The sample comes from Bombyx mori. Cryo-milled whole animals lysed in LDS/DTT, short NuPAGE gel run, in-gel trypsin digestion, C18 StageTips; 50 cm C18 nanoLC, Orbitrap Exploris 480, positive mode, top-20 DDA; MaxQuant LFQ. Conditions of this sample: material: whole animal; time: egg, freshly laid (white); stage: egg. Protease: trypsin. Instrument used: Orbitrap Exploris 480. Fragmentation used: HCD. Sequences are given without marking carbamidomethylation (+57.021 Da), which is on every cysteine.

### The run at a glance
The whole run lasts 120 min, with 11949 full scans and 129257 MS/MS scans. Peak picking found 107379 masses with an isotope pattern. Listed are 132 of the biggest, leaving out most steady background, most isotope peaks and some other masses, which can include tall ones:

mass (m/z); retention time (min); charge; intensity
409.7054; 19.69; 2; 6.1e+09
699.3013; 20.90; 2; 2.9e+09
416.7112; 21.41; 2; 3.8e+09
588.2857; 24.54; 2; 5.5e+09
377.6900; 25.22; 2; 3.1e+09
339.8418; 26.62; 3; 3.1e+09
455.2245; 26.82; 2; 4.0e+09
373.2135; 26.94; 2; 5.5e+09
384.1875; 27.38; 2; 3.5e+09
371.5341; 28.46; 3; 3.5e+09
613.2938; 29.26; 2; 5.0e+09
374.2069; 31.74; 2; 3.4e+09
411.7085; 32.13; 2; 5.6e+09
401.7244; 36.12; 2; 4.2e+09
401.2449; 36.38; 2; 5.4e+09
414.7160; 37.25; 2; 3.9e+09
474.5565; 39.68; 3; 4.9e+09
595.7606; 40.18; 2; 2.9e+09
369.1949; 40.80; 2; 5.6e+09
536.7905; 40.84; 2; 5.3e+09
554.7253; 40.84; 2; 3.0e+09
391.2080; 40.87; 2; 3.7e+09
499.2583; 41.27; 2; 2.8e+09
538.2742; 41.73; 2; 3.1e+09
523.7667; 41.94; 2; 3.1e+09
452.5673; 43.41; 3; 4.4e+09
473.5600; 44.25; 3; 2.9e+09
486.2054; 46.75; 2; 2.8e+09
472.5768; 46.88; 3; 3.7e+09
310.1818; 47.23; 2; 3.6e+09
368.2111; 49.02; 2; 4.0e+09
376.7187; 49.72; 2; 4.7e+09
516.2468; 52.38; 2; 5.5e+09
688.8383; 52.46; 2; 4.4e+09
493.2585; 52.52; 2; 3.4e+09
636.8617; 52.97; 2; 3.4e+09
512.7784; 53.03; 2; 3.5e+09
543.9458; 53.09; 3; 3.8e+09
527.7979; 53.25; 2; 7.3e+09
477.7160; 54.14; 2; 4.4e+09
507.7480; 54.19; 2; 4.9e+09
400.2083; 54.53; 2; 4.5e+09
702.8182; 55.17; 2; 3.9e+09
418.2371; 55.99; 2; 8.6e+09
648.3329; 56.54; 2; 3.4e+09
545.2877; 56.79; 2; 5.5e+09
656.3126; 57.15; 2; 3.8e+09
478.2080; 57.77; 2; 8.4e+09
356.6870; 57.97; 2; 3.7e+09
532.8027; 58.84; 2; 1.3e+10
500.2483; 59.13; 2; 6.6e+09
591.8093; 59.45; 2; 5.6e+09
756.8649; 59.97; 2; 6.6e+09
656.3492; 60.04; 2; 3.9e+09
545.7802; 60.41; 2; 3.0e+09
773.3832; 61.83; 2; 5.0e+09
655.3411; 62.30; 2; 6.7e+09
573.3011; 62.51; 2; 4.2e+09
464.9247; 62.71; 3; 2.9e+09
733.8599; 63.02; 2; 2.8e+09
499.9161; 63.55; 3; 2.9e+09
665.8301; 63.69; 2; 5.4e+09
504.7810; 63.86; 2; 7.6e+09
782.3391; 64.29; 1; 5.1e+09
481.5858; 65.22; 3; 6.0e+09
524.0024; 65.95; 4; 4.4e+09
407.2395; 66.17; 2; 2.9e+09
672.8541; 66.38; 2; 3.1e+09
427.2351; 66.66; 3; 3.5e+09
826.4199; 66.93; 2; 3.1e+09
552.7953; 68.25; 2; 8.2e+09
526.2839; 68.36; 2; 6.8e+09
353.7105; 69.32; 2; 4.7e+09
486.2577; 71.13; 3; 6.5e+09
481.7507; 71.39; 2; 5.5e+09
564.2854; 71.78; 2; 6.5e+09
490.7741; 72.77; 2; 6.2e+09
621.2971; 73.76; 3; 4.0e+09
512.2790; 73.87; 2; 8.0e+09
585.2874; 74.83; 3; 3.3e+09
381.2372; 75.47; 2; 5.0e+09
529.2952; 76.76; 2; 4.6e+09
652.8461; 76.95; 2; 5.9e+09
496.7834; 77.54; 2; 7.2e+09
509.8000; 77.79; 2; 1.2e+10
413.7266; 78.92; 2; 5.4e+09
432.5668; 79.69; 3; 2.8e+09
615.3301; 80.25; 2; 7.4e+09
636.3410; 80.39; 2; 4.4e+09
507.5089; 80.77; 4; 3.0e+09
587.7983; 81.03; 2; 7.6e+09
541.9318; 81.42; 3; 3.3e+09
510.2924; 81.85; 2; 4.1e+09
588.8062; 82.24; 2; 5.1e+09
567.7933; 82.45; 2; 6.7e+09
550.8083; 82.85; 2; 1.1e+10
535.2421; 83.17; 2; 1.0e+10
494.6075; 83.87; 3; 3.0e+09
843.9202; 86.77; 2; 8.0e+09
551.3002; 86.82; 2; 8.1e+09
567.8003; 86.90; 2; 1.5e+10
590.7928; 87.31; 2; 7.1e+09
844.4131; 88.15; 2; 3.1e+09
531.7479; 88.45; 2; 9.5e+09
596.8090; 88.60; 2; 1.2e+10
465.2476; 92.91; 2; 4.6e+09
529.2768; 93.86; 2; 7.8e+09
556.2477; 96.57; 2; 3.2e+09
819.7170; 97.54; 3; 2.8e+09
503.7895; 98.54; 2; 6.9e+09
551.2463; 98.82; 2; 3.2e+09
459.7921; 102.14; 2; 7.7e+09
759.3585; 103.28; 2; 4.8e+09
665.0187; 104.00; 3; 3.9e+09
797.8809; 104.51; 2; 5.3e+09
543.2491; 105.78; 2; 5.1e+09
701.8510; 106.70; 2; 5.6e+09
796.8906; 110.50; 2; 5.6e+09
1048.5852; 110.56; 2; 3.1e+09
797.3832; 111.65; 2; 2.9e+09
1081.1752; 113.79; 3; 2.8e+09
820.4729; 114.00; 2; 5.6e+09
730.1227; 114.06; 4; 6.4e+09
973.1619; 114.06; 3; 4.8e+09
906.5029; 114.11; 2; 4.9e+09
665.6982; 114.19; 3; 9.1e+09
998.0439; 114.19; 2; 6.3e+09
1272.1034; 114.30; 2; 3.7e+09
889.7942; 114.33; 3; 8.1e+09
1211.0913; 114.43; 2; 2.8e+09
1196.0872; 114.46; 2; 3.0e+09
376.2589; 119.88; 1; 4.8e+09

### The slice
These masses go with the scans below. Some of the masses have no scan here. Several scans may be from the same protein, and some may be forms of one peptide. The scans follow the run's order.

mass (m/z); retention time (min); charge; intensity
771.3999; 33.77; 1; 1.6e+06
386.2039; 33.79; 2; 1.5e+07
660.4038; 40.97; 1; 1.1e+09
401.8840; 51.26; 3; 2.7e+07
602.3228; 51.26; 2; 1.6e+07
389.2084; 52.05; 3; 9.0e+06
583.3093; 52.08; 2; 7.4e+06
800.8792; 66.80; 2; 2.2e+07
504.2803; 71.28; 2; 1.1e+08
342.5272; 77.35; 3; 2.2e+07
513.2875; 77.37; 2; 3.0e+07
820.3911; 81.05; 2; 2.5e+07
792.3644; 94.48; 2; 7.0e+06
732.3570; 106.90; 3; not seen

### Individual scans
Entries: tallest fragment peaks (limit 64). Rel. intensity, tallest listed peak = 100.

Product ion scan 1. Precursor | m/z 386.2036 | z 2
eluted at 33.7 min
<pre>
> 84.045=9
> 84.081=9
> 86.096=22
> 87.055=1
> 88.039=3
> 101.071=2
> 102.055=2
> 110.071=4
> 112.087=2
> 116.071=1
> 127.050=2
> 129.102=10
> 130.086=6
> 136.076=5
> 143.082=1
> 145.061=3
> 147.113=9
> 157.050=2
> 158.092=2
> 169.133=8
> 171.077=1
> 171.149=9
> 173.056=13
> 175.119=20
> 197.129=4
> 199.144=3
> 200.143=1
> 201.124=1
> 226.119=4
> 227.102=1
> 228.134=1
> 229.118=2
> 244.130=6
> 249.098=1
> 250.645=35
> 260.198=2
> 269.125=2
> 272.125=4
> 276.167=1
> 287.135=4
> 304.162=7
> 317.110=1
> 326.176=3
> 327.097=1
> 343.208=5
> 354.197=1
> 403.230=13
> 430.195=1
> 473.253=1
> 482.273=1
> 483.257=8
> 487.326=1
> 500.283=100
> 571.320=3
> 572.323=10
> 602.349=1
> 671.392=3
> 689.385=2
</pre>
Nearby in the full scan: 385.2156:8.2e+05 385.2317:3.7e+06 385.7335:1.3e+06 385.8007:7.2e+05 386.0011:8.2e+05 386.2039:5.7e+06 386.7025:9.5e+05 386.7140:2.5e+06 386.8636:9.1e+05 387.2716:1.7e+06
Marked peaks: 175.12 = y1+ +R, 304.16 = y2+ +E, 403.23 = y3+ +V, 500.28 = y4+ +P, 250.65 = y4++, 173.06 = b2+ +DG, 272.13 = b3+ +V, 158.09 = y1-NH3+, 287.14 = y2-NH3+, 482.27 = y4-H2O+, 483.26 = y4-NH3+, 88.04 = a1+, 145.06 = a2+, 244.13 = a3+, 169.13 = int(VP-CO), 197.13 = int(VP), 201.12 = int(VE-CO), 229.12 = int(VE), 84.05 = Imm-E-H2O, 102.06 = Imm-E, 112.09 = Imm-R-NH3
What it could be:
* DGVPVER: near certain, 98%

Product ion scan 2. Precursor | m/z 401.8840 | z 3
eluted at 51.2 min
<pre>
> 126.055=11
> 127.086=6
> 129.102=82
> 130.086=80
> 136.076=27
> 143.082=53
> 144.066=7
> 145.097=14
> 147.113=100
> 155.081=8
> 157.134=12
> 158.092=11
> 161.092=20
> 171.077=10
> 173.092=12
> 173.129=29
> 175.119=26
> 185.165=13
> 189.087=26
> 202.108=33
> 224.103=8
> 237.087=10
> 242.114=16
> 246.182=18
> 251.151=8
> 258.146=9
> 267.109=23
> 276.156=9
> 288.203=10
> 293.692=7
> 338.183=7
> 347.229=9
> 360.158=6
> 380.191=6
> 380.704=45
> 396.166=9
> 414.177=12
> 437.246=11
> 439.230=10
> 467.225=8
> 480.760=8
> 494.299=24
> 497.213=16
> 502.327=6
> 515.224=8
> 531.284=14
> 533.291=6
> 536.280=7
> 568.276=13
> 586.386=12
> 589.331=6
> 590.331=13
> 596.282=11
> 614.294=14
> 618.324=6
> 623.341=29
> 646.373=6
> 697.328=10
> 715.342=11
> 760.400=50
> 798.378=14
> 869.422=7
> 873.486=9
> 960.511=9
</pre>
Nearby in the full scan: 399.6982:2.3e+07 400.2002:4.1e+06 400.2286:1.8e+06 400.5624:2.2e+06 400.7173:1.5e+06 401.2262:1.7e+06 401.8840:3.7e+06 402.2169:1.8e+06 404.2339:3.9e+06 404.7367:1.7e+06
Marked peaks: 147.11 = y1+ +K, 246.18 = y2+ +V, 347.23 = y3+ +T, 494.30 = y4+ +F, 623.34 = y5+ +E, 760.40 = y6+ +H, 380.70 = y6++, 873.49 = y7+ +I, 437.25 = y7++, 960.51 = y8+ +S, 480.76 = y8++, 531.28 = y9++ +T, 143.08 = b2+ +AA, 129.10 = y1-H2O+, 130.09 = y1-NH3+, 145.10 = int(AT-CO), 155.08 = int(AT-H2O), 161.09 = int(TS-CO), 171.08 = int(TS-H2O), 173.09 = int(AT), 189.09 = int(TS), 251.15 = int(IH), 267.11 = int(HE), 338.18 = int(SIH), 380.19 = int(IHE), 396.17 = int(HEF-H2O), 414.18 = int(HEF), 439.23 = int(TSIH), 467.23 = int(SIHE), 515.22 = int(HEFT)
What it could be:
* AATSIHEFTVK: near certain, 99%

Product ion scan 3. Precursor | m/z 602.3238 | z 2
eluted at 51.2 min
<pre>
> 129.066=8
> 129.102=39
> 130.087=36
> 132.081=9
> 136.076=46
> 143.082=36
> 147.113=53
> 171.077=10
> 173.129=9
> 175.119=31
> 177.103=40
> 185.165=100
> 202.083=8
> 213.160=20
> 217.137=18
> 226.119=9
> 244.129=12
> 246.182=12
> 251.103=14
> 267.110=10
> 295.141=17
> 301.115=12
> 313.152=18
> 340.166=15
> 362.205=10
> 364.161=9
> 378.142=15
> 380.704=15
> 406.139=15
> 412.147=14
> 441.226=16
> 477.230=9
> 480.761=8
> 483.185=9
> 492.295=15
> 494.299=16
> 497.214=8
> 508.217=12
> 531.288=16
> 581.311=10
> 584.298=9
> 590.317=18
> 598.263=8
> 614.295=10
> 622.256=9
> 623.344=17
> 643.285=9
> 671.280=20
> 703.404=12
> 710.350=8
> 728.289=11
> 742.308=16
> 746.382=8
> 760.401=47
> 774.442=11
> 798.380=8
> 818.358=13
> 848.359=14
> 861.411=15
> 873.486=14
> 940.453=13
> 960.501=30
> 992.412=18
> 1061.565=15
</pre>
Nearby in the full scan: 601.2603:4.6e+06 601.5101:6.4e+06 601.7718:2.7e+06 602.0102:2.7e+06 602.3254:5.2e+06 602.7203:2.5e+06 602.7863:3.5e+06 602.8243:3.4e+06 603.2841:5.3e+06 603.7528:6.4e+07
Same neutral mass as scan 2, in a different charge state and at about the same time. The peaks in common include that scan's y2+, y4+, y5+, y6+, y6++, y7+, y8++ and y9++.
Marked peaks: 147.11 = y1+ +K, 246.18 = y2+ +V, 494.30 = y4+ +FT, 623.34 = y5+ +E, 760.40 = y6+ +H, 380.70 = y6++, 873.49 = y7+ +I, 480.76 = y8++ +S, 1061.57 = y9+ +T, 531.29 = y9++, 143.08 = b2+ +AA, 244.13 = b3+ +T, 581.31 = b6+ +SIH, 710.35 = b7+ +E, 129.10 = y1-H2O+, 130.09 = y1-NH3+, 226.12 = b3-H2O+, 313.15 = b4-H2O+, 940.45 = b9-H2O+
What it could be:
* AATSIHEFTVK: near certain, 99%

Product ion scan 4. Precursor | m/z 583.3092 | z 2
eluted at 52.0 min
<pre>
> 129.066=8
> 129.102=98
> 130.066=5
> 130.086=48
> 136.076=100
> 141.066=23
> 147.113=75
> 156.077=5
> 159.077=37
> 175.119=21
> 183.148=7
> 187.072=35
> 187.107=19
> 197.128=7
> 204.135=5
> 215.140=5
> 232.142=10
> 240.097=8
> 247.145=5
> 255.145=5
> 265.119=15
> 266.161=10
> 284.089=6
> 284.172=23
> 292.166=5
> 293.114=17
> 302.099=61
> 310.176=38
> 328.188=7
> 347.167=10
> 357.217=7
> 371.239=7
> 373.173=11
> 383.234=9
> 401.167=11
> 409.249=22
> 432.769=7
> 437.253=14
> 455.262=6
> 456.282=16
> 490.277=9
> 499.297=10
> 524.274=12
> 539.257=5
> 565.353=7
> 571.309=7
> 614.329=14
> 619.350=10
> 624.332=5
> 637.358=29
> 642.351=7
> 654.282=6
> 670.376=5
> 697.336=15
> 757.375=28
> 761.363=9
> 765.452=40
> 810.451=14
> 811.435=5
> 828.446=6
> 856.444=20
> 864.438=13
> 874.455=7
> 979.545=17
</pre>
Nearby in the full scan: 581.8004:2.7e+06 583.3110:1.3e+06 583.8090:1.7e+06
Marked peaks: 147.11 = y1+ +K, 310.18 = y2+ +Y, 409.25 = y3+ +V, 524.27 = y4+ +D, 637.36 = y5+ +L, 765.45 = y6+ +K, 383.23 = y6++, 432.77 = y7++ +V, 979.55 = y8+ +D, 490.28 = y8++, 187.07 = b2+ +GE, 302.10 = b3+ +D, 401.17 = b4+ +V, 642.35 = b6+ +KL, 757.38 = b7+ +D, 856.44 = b8+ +V, 129.10 = y1-H2O+, 130.09 = y1-NH3+, 292.17 = y2-H2O+, 619.35 = y5-H2O+, 284.09 = b3-H2O+, 624.33 = b6-H2O+, 159.08 = a2+, 373.17 = a4+, 828.45 = a8+, 328.19 = int(LDV), 357.22 = int(KLD), 456.28 = int(DVKL), 136.08 = Imm-Y
What it could be:
* GEDVKLDVYK: near certain, 99%

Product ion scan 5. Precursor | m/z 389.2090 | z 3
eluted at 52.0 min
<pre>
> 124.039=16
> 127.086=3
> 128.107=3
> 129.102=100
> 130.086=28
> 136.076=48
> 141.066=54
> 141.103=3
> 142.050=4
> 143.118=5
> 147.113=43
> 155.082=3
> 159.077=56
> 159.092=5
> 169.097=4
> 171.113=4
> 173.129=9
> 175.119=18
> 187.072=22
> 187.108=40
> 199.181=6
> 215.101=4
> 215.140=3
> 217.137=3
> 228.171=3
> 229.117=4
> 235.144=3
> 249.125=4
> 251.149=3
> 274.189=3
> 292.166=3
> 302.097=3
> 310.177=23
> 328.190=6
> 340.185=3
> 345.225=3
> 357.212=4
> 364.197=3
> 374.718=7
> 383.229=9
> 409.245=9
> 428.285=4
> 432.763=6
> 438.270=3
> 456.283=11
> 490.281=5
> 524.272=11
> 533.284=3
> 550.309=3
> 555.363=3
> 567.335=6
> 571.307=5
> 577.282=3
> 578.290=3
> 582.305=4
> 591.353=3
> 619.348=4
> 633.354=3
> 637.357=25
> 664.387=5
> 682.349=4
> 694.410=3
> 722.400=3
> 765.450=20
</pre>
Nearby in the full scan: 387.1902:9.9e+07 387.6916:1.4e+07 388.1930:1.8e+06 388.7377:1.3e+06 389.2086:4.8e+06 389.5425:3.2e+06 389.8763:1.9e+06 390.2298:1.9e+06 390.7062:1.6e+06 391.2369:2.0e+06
The same neutral mass as scan 4, in a different charge state and at about the same time. The peaks in common include that scan's y2+, y3+, y4+, y5+, y6+, y6++, y7++ and y8++.
Marked peaks: 147.11 = y1+ +K, 310.18 = y2+ +Y, 409.25 = y3+ +V, 524.27 = y4+ +D, 637.36 = y5+ +L, 765.45 = y6+ +K, 383.23 = y6++, 432.76 = y7++ +V, 490.28 = y8++ +D, 187.07 = b2+ +GE, 302.10 = b3+ +D, 129.10 = y1-H2O+, 130.09 = y1-NH3+, 292.17 = y2-H2O+, 619.35 = y5-H2O+, 374.72 = y6-NH3++, 159.08 = a2+, 187.11 = int(DV-CO), 215.10 = int(DV), 228.17 = int(VK), 229.12 = int(LD), 328.19 = int(LDV), 357.21 = int(KLD), 456.28 = int(DVKL), 136.08 = Imm-Y
What it could be:
* GEDVKLDVYK: near certain, 99%

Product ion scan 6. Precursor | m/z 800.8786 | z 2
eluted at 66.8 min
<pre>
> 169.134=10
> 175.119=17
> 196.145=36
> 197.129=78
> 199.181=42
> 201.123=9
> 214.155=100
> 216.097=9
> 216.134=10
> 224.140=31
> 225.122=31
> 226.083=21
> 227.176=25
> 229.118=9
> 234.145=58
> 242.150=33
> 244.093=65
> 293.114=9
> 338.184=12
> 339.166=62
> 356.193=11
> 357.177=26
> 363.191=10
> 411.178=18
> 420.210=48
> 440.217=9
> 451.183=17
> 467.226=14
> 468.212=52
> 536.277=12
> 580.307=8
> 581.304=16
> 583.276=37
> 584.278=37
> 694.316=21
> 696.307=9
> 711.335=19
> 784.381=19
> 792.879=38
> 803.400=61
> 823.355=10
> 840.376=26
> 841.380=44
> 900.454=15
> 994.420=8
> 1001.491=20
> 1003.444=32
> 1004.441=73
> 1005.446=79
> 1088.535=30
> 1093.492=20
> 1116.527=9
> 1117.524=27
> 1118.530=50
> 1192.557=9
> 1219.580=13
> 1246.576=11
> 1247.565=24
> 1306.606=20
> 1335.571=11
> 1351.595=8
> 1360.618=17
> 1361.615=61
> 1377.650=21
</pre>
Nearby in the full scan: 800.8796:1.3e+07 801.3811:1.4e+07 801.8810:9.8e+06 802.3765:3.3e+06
Marked peaks: 234.15 = y2+ +SK, 363.19 = y3+ +E, 420.21 = y4+ +G, 583.28 = y5+ +Y, 711.34 = y6+ +Q, 840.38 = y7+ +E, 1003.44 = y8+ +Y, 1116.53 = y9+ +L, 242.15 = b2+ +QL, 356.19 = b3+ +N, 216.13 = y2-H2O+, 694.32 = y6-NH3+, 823.36 = y7-NH3+, 224.14 = b2-H2O+, 225.12 = b2-NH3+, 338.18 = b3-H2O+, 339.17 = b3-NH3+, 467.23 = b4-H2O+, 468.21 = b4-NH3+, 580.31 = b5-H2O+, 581.30 = b5-NH3+, 214.16 = a2+, 357.18 = int(LNE)
What it could be:
* QLNELYEQYGESK: near certain, 99%

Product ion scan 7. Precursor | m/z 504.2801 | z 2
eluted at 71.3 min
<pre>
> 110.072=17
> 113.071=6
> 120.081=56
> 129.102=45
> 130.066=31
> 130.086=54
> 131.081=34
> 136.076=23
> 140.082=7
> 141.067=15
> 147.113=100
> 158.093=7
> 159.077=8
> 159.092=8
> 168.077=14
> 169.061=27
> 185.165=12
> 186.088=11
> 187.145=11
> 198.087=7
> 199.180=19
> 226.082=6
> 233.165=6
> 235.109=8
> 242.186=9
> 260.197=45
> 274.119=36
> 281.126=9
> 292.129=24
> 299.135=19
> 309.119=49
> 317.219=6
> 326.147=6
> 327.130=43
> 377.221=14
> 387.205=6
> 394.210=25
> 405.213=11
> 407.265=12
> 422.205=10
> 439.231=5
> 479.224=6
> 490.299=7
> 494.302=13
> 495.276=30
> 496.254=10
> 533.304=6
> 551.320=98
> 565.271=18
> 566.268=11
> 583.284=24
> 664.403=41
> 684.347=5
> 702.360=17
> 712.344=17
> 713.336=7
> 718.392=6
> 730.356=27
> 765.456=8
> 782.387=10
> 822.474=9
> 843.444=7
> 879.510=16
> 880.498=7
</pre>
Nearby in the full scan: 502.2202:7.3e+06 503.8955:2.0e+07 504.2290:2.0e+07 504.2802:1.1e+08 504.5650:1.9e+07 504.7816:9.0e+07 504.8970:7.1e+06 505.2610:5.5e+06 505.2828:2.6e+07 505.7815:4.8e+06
Marked peaks: 147.11 = y1+ +K, 260.20 = y2+ +I, 407.27 = y3+ +F, 494.30 = y4+ +S, 551.32 = y5+ +G, 664.40 = y6+ +L, 765.46 = y7+ +T, 822.47 = y8+ +G, 186.09 = b2+ +QG, 129.10 = y1-H2O+, 130.09 = y1-NH3+, 242.19 = y2-H2O+, 533.30 = y5-H2O+, 168.08 = b2-H2O+, 169.06 = b2-NH3+, 226.08 = b3-NH3+, 326.15 = b4-H2O+, 327.13 = b4-NH3+, 439.23 = b5-H2O+, 496.25 = b6-H2O+, 583.28 = b7-H2O+, 730.36 = b8-H2O+, 843.44 = b9-H2O+, 158.09 = a2+, 495.28 = precursor-H2O++, 131.08 = int(GT-CO), 141.07 = int(GT-H2O), 159.08 = int(GT), 235.11 = int(SF), 274.12 = int(GSF-H2O), 292.13 = int(GSF), 405.21 = int(LGSF), 120.08 = Imm-F
What it could be:
* QGGTLGSFIK: near certain, 99%

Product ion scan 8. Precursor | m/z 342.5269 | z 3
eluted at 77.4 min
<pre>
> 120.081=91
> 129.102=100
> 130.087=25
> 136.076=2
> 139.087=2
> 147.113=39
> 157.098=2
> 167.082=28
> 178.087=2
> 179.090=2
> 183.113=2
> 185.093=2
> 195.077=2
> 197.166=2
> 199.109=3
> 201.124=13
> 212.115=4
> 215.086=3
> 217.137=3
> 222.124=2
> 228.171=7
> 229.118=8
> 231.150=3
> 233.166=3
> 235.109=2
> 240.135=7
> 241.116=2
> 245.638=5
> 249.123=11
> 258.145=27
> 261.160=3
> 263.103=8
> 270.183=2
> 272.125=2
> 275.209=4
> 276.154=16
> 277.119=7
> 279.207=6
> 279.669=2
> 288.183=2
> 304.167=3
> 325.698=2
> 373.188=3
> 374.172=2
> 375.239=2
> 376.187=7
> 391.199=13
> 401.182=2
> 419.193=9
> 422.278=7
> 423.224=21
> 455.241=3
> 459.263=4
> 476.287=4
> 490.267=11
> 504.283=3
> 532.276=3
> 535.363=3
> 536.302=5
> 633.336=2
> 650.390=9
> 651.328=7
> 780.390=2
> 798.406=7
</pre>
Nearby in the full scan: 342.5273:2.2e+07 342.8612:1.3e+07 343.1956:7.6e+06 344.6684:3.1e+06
Marked peaks: 147.11 = y1+ +K, 276.15 = y2+ +E, 423.22 = y3+ +F, 212.12 = y3++, 536.30 = y4+ +L, 651.33 = y5+ +D, 798.41 = y6+ +F, 228.17 = b2+ +VK, 375.24 = b3+ +F, 490.27 = b4+ +D, 245.64 = b4++, 129.10 = y1-H2O+, 130.09 = y1-NH3+, 258.15 = y2-H2O+, 780.39 = y6-H2O+, 391.20 = y6-NH3++, 455.24 = y7-NH3++, 201.12 = int(DL-CO), 229.12 = int(DL), 233.17 = int(LF-CO), 235.11 = int(FD-CO), 249.12 = int(FE-CO), 261.16 = int(LF), 263.10 = int(FD), 277.12 = int(FE), 376.19 = int(FDL), 504.28 = int(KFDL), 120.08 = Imm-F
What it could be:
* VKFDLFEK: near certain, 99%

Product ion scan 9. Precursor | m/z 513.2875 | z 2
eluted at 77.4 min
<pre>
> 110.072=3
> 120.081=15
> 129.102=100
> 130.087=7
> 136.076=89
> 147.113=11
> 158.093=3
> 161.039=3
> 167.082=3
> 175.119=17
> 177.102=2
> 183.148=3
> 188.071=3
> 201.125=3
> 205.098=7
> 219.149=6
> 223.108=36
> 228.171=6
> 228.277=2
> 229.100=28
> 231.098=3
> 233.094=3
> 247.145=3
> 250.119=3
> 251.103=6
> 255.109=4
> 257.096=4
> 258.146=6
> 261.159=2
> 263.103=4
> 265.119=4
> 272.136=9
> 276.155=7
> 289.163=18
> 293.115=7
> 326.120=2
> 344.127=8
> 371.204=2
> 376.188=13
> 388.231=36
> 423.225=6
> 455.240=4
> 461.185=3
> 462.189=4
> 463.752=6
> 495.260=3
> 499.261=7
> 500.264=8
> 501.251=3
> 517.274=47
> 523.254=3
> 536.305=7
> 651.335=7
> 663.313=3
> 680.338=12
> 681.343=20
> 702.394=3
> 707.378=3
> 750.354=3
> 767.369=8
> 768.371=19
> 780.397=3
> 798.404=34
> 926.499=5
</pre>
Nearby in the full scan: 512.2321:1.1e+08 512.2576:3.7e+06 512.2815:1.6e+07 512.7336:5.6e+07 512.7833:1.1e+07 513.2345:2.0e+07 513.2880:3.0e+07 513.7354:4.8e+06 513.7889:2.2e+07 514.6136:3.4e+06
Same neutral mass as scan 8, in a different charge state and at about the same time. The peaks in common include scan 8's b2+, y1+, y2+, y3+, y4+, y5+ and y6+.
Marked peaks: 147.11 = y1+ +K, 276.16 = y2+ +E, 423.23 = y3+ +F, 536.31 = y4+ +L, 651.34 = y5+ +D, 798.40 = y6+ +F, 926.50 = y7+ +K, 463.75 = y7++, 228.17 = b2+ +VK, 129.10 = y1-H2O+, 130.09 = y1-NH3+, 258.15 = y2-H2O+, 780.40 = y6-H2O+, 455.24 = y7-NH3++, 120.08 = Imm-F
What it could be:
* VKFDLFEK: near certain, 99%

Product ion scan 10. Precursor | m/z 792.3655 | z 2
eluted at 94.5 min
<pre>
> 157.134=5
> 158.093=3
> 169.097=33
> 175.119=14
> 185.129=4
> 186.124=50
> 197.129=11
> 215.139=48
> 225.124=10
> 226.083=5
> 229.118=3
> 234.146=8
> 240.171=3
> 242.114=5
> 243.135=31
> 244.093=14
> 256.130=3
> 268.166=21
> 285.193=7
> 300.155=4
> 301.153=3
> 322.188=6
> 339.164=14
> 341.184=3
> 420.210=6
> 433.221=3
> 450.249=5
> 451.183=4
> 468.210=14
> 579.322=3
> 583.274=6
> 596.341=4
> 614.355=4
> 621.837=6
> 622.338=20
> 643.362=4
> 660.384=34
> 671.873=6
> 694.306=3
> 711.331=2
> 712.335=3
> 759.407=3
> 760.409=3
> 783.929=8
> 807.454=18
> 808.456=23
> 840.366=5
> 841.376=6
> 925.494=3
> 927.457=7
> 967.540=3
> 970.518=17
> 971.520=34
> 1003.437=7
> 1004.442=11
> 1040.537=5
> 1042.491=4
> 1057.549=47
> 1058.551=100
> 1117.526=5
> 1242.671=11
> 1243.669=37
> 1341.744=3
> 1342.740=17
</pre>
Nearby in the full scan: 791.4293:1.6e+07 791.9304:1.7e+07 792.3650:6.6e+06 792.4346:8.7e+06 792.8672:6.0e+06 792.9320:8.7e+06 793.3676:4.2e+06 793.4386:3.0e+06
Relative to scan 6, the neutral mass is about 17.03 Da lighter. Shared peaks include that scan's y2+, y4+, y5+, y6+ and y8+. Moved by the same mass: scan 6's b2+ to 225.12, b3+ to 339.16.
Marked peaks: 234.15 = y2+ +SK, 420.21 = y4+ +GE, 583.27 = y5+ +Y, 711.33 = y6+ +Q, 1003.44 = y8+ +YE, 225.12 = b2+ +[-17.0265]-QL, 339.16 = b3+ +N, 468.21 = b4+ +E, 694.31 = y6-NH3+, 451.18 = b4-NH3+, 197.13 = a2+
What it could be:
* [-17.0265]-QLNELYEQYGESK: very likely, 90%

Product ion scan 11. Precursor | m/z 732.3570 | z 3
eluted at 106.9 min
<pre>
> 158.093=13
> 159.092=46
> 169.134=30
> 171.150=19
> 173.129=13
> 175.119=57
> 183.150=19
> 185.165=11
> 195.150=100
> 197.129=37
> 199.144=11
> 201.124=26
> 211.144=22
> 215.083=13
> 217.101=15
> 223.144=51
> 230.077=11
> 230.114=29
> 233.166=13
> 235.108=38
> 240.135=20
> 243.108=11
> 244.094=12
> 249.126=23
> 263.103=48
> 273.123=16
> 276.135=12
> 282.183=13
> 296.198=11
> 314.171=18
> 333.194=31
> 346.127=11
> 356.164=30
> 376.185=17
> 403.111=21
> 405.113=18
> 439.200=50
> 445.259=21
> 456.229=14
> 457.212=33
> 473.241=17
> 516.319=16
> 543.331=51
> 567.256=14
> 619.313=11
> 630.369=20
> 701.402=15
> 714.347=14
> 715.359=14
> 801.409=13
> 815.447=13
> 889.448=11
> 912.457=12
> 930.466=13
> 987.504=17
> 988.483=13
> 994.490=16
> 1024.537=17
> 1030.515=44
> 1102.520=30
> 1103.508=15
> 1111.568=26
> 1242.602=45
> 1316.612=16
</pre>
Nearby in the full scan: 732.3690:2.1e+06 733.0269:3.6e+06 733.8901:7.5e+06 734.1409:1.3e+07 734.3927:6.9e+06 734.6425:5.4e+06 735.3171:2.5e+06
Marked peaks: 333.19 = y2+ +WK, 543.33 = y4+ +PL, 630.37 = y5+ +S, 701.40 = y6+ +A, 815.45 = y7+ +N, 930.47 = y8+ +D, 987.50 = y9+ +G, 1102.52 = y10+ +N[+0.9840], 1316.61 = y12+ +DV, 263.10 = b2+ +FD, 376.19 = b3+ +L, 994.49 = b8+, 912.46 = y8-H2O+, 235.11 = a2+, 273.12 = int(NAS), 314.17 = int(VDV), 159.09 = Imm-W
What it could be:
* FDLFEKVDVN[+0.9840]GDNASPLWK: very likely, 95%

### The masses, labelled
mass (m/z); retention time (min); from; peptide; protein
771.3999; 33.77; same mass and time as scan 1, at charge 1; DGVPVER; gpx
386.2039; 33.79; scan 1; DGVPVER; gpx
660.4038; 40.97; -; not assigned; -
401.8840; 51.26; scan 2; AATSIHEFTVK; gpx
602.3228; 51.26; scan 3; AATSIHEFTVK; gpx
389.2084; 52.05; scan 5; GEDVKLDVYK; gpx
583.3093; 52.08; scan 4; GEDVKLDVYK; gpx
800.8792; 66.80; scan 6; QLNELYEQYGESK; gpx
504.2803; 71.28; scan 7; QGGTLGSFIK; gpx
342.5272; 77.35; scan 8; VKFDLFEK; gpx
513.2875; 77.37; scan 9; VKFDLFEK; gpx
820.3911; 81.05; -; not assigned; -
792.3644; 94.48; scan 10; [-17.0265]-QLNELYEQYGESK; gpx
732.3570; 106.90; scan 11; FDLFEKVDVN[+0.9840]GDNASPLWK; gpx

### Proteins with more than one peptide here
- Scans 1, 2, 3, 4, 5, 6, 7, 8, 9, 10 and 11: 7 peptides of Glutathione peroxidase (gpx, Q4H1F9). These scans cover residues 40-50, 54-63, 85-97, 129-149, 155-164 and 175-181 of its 199 residues.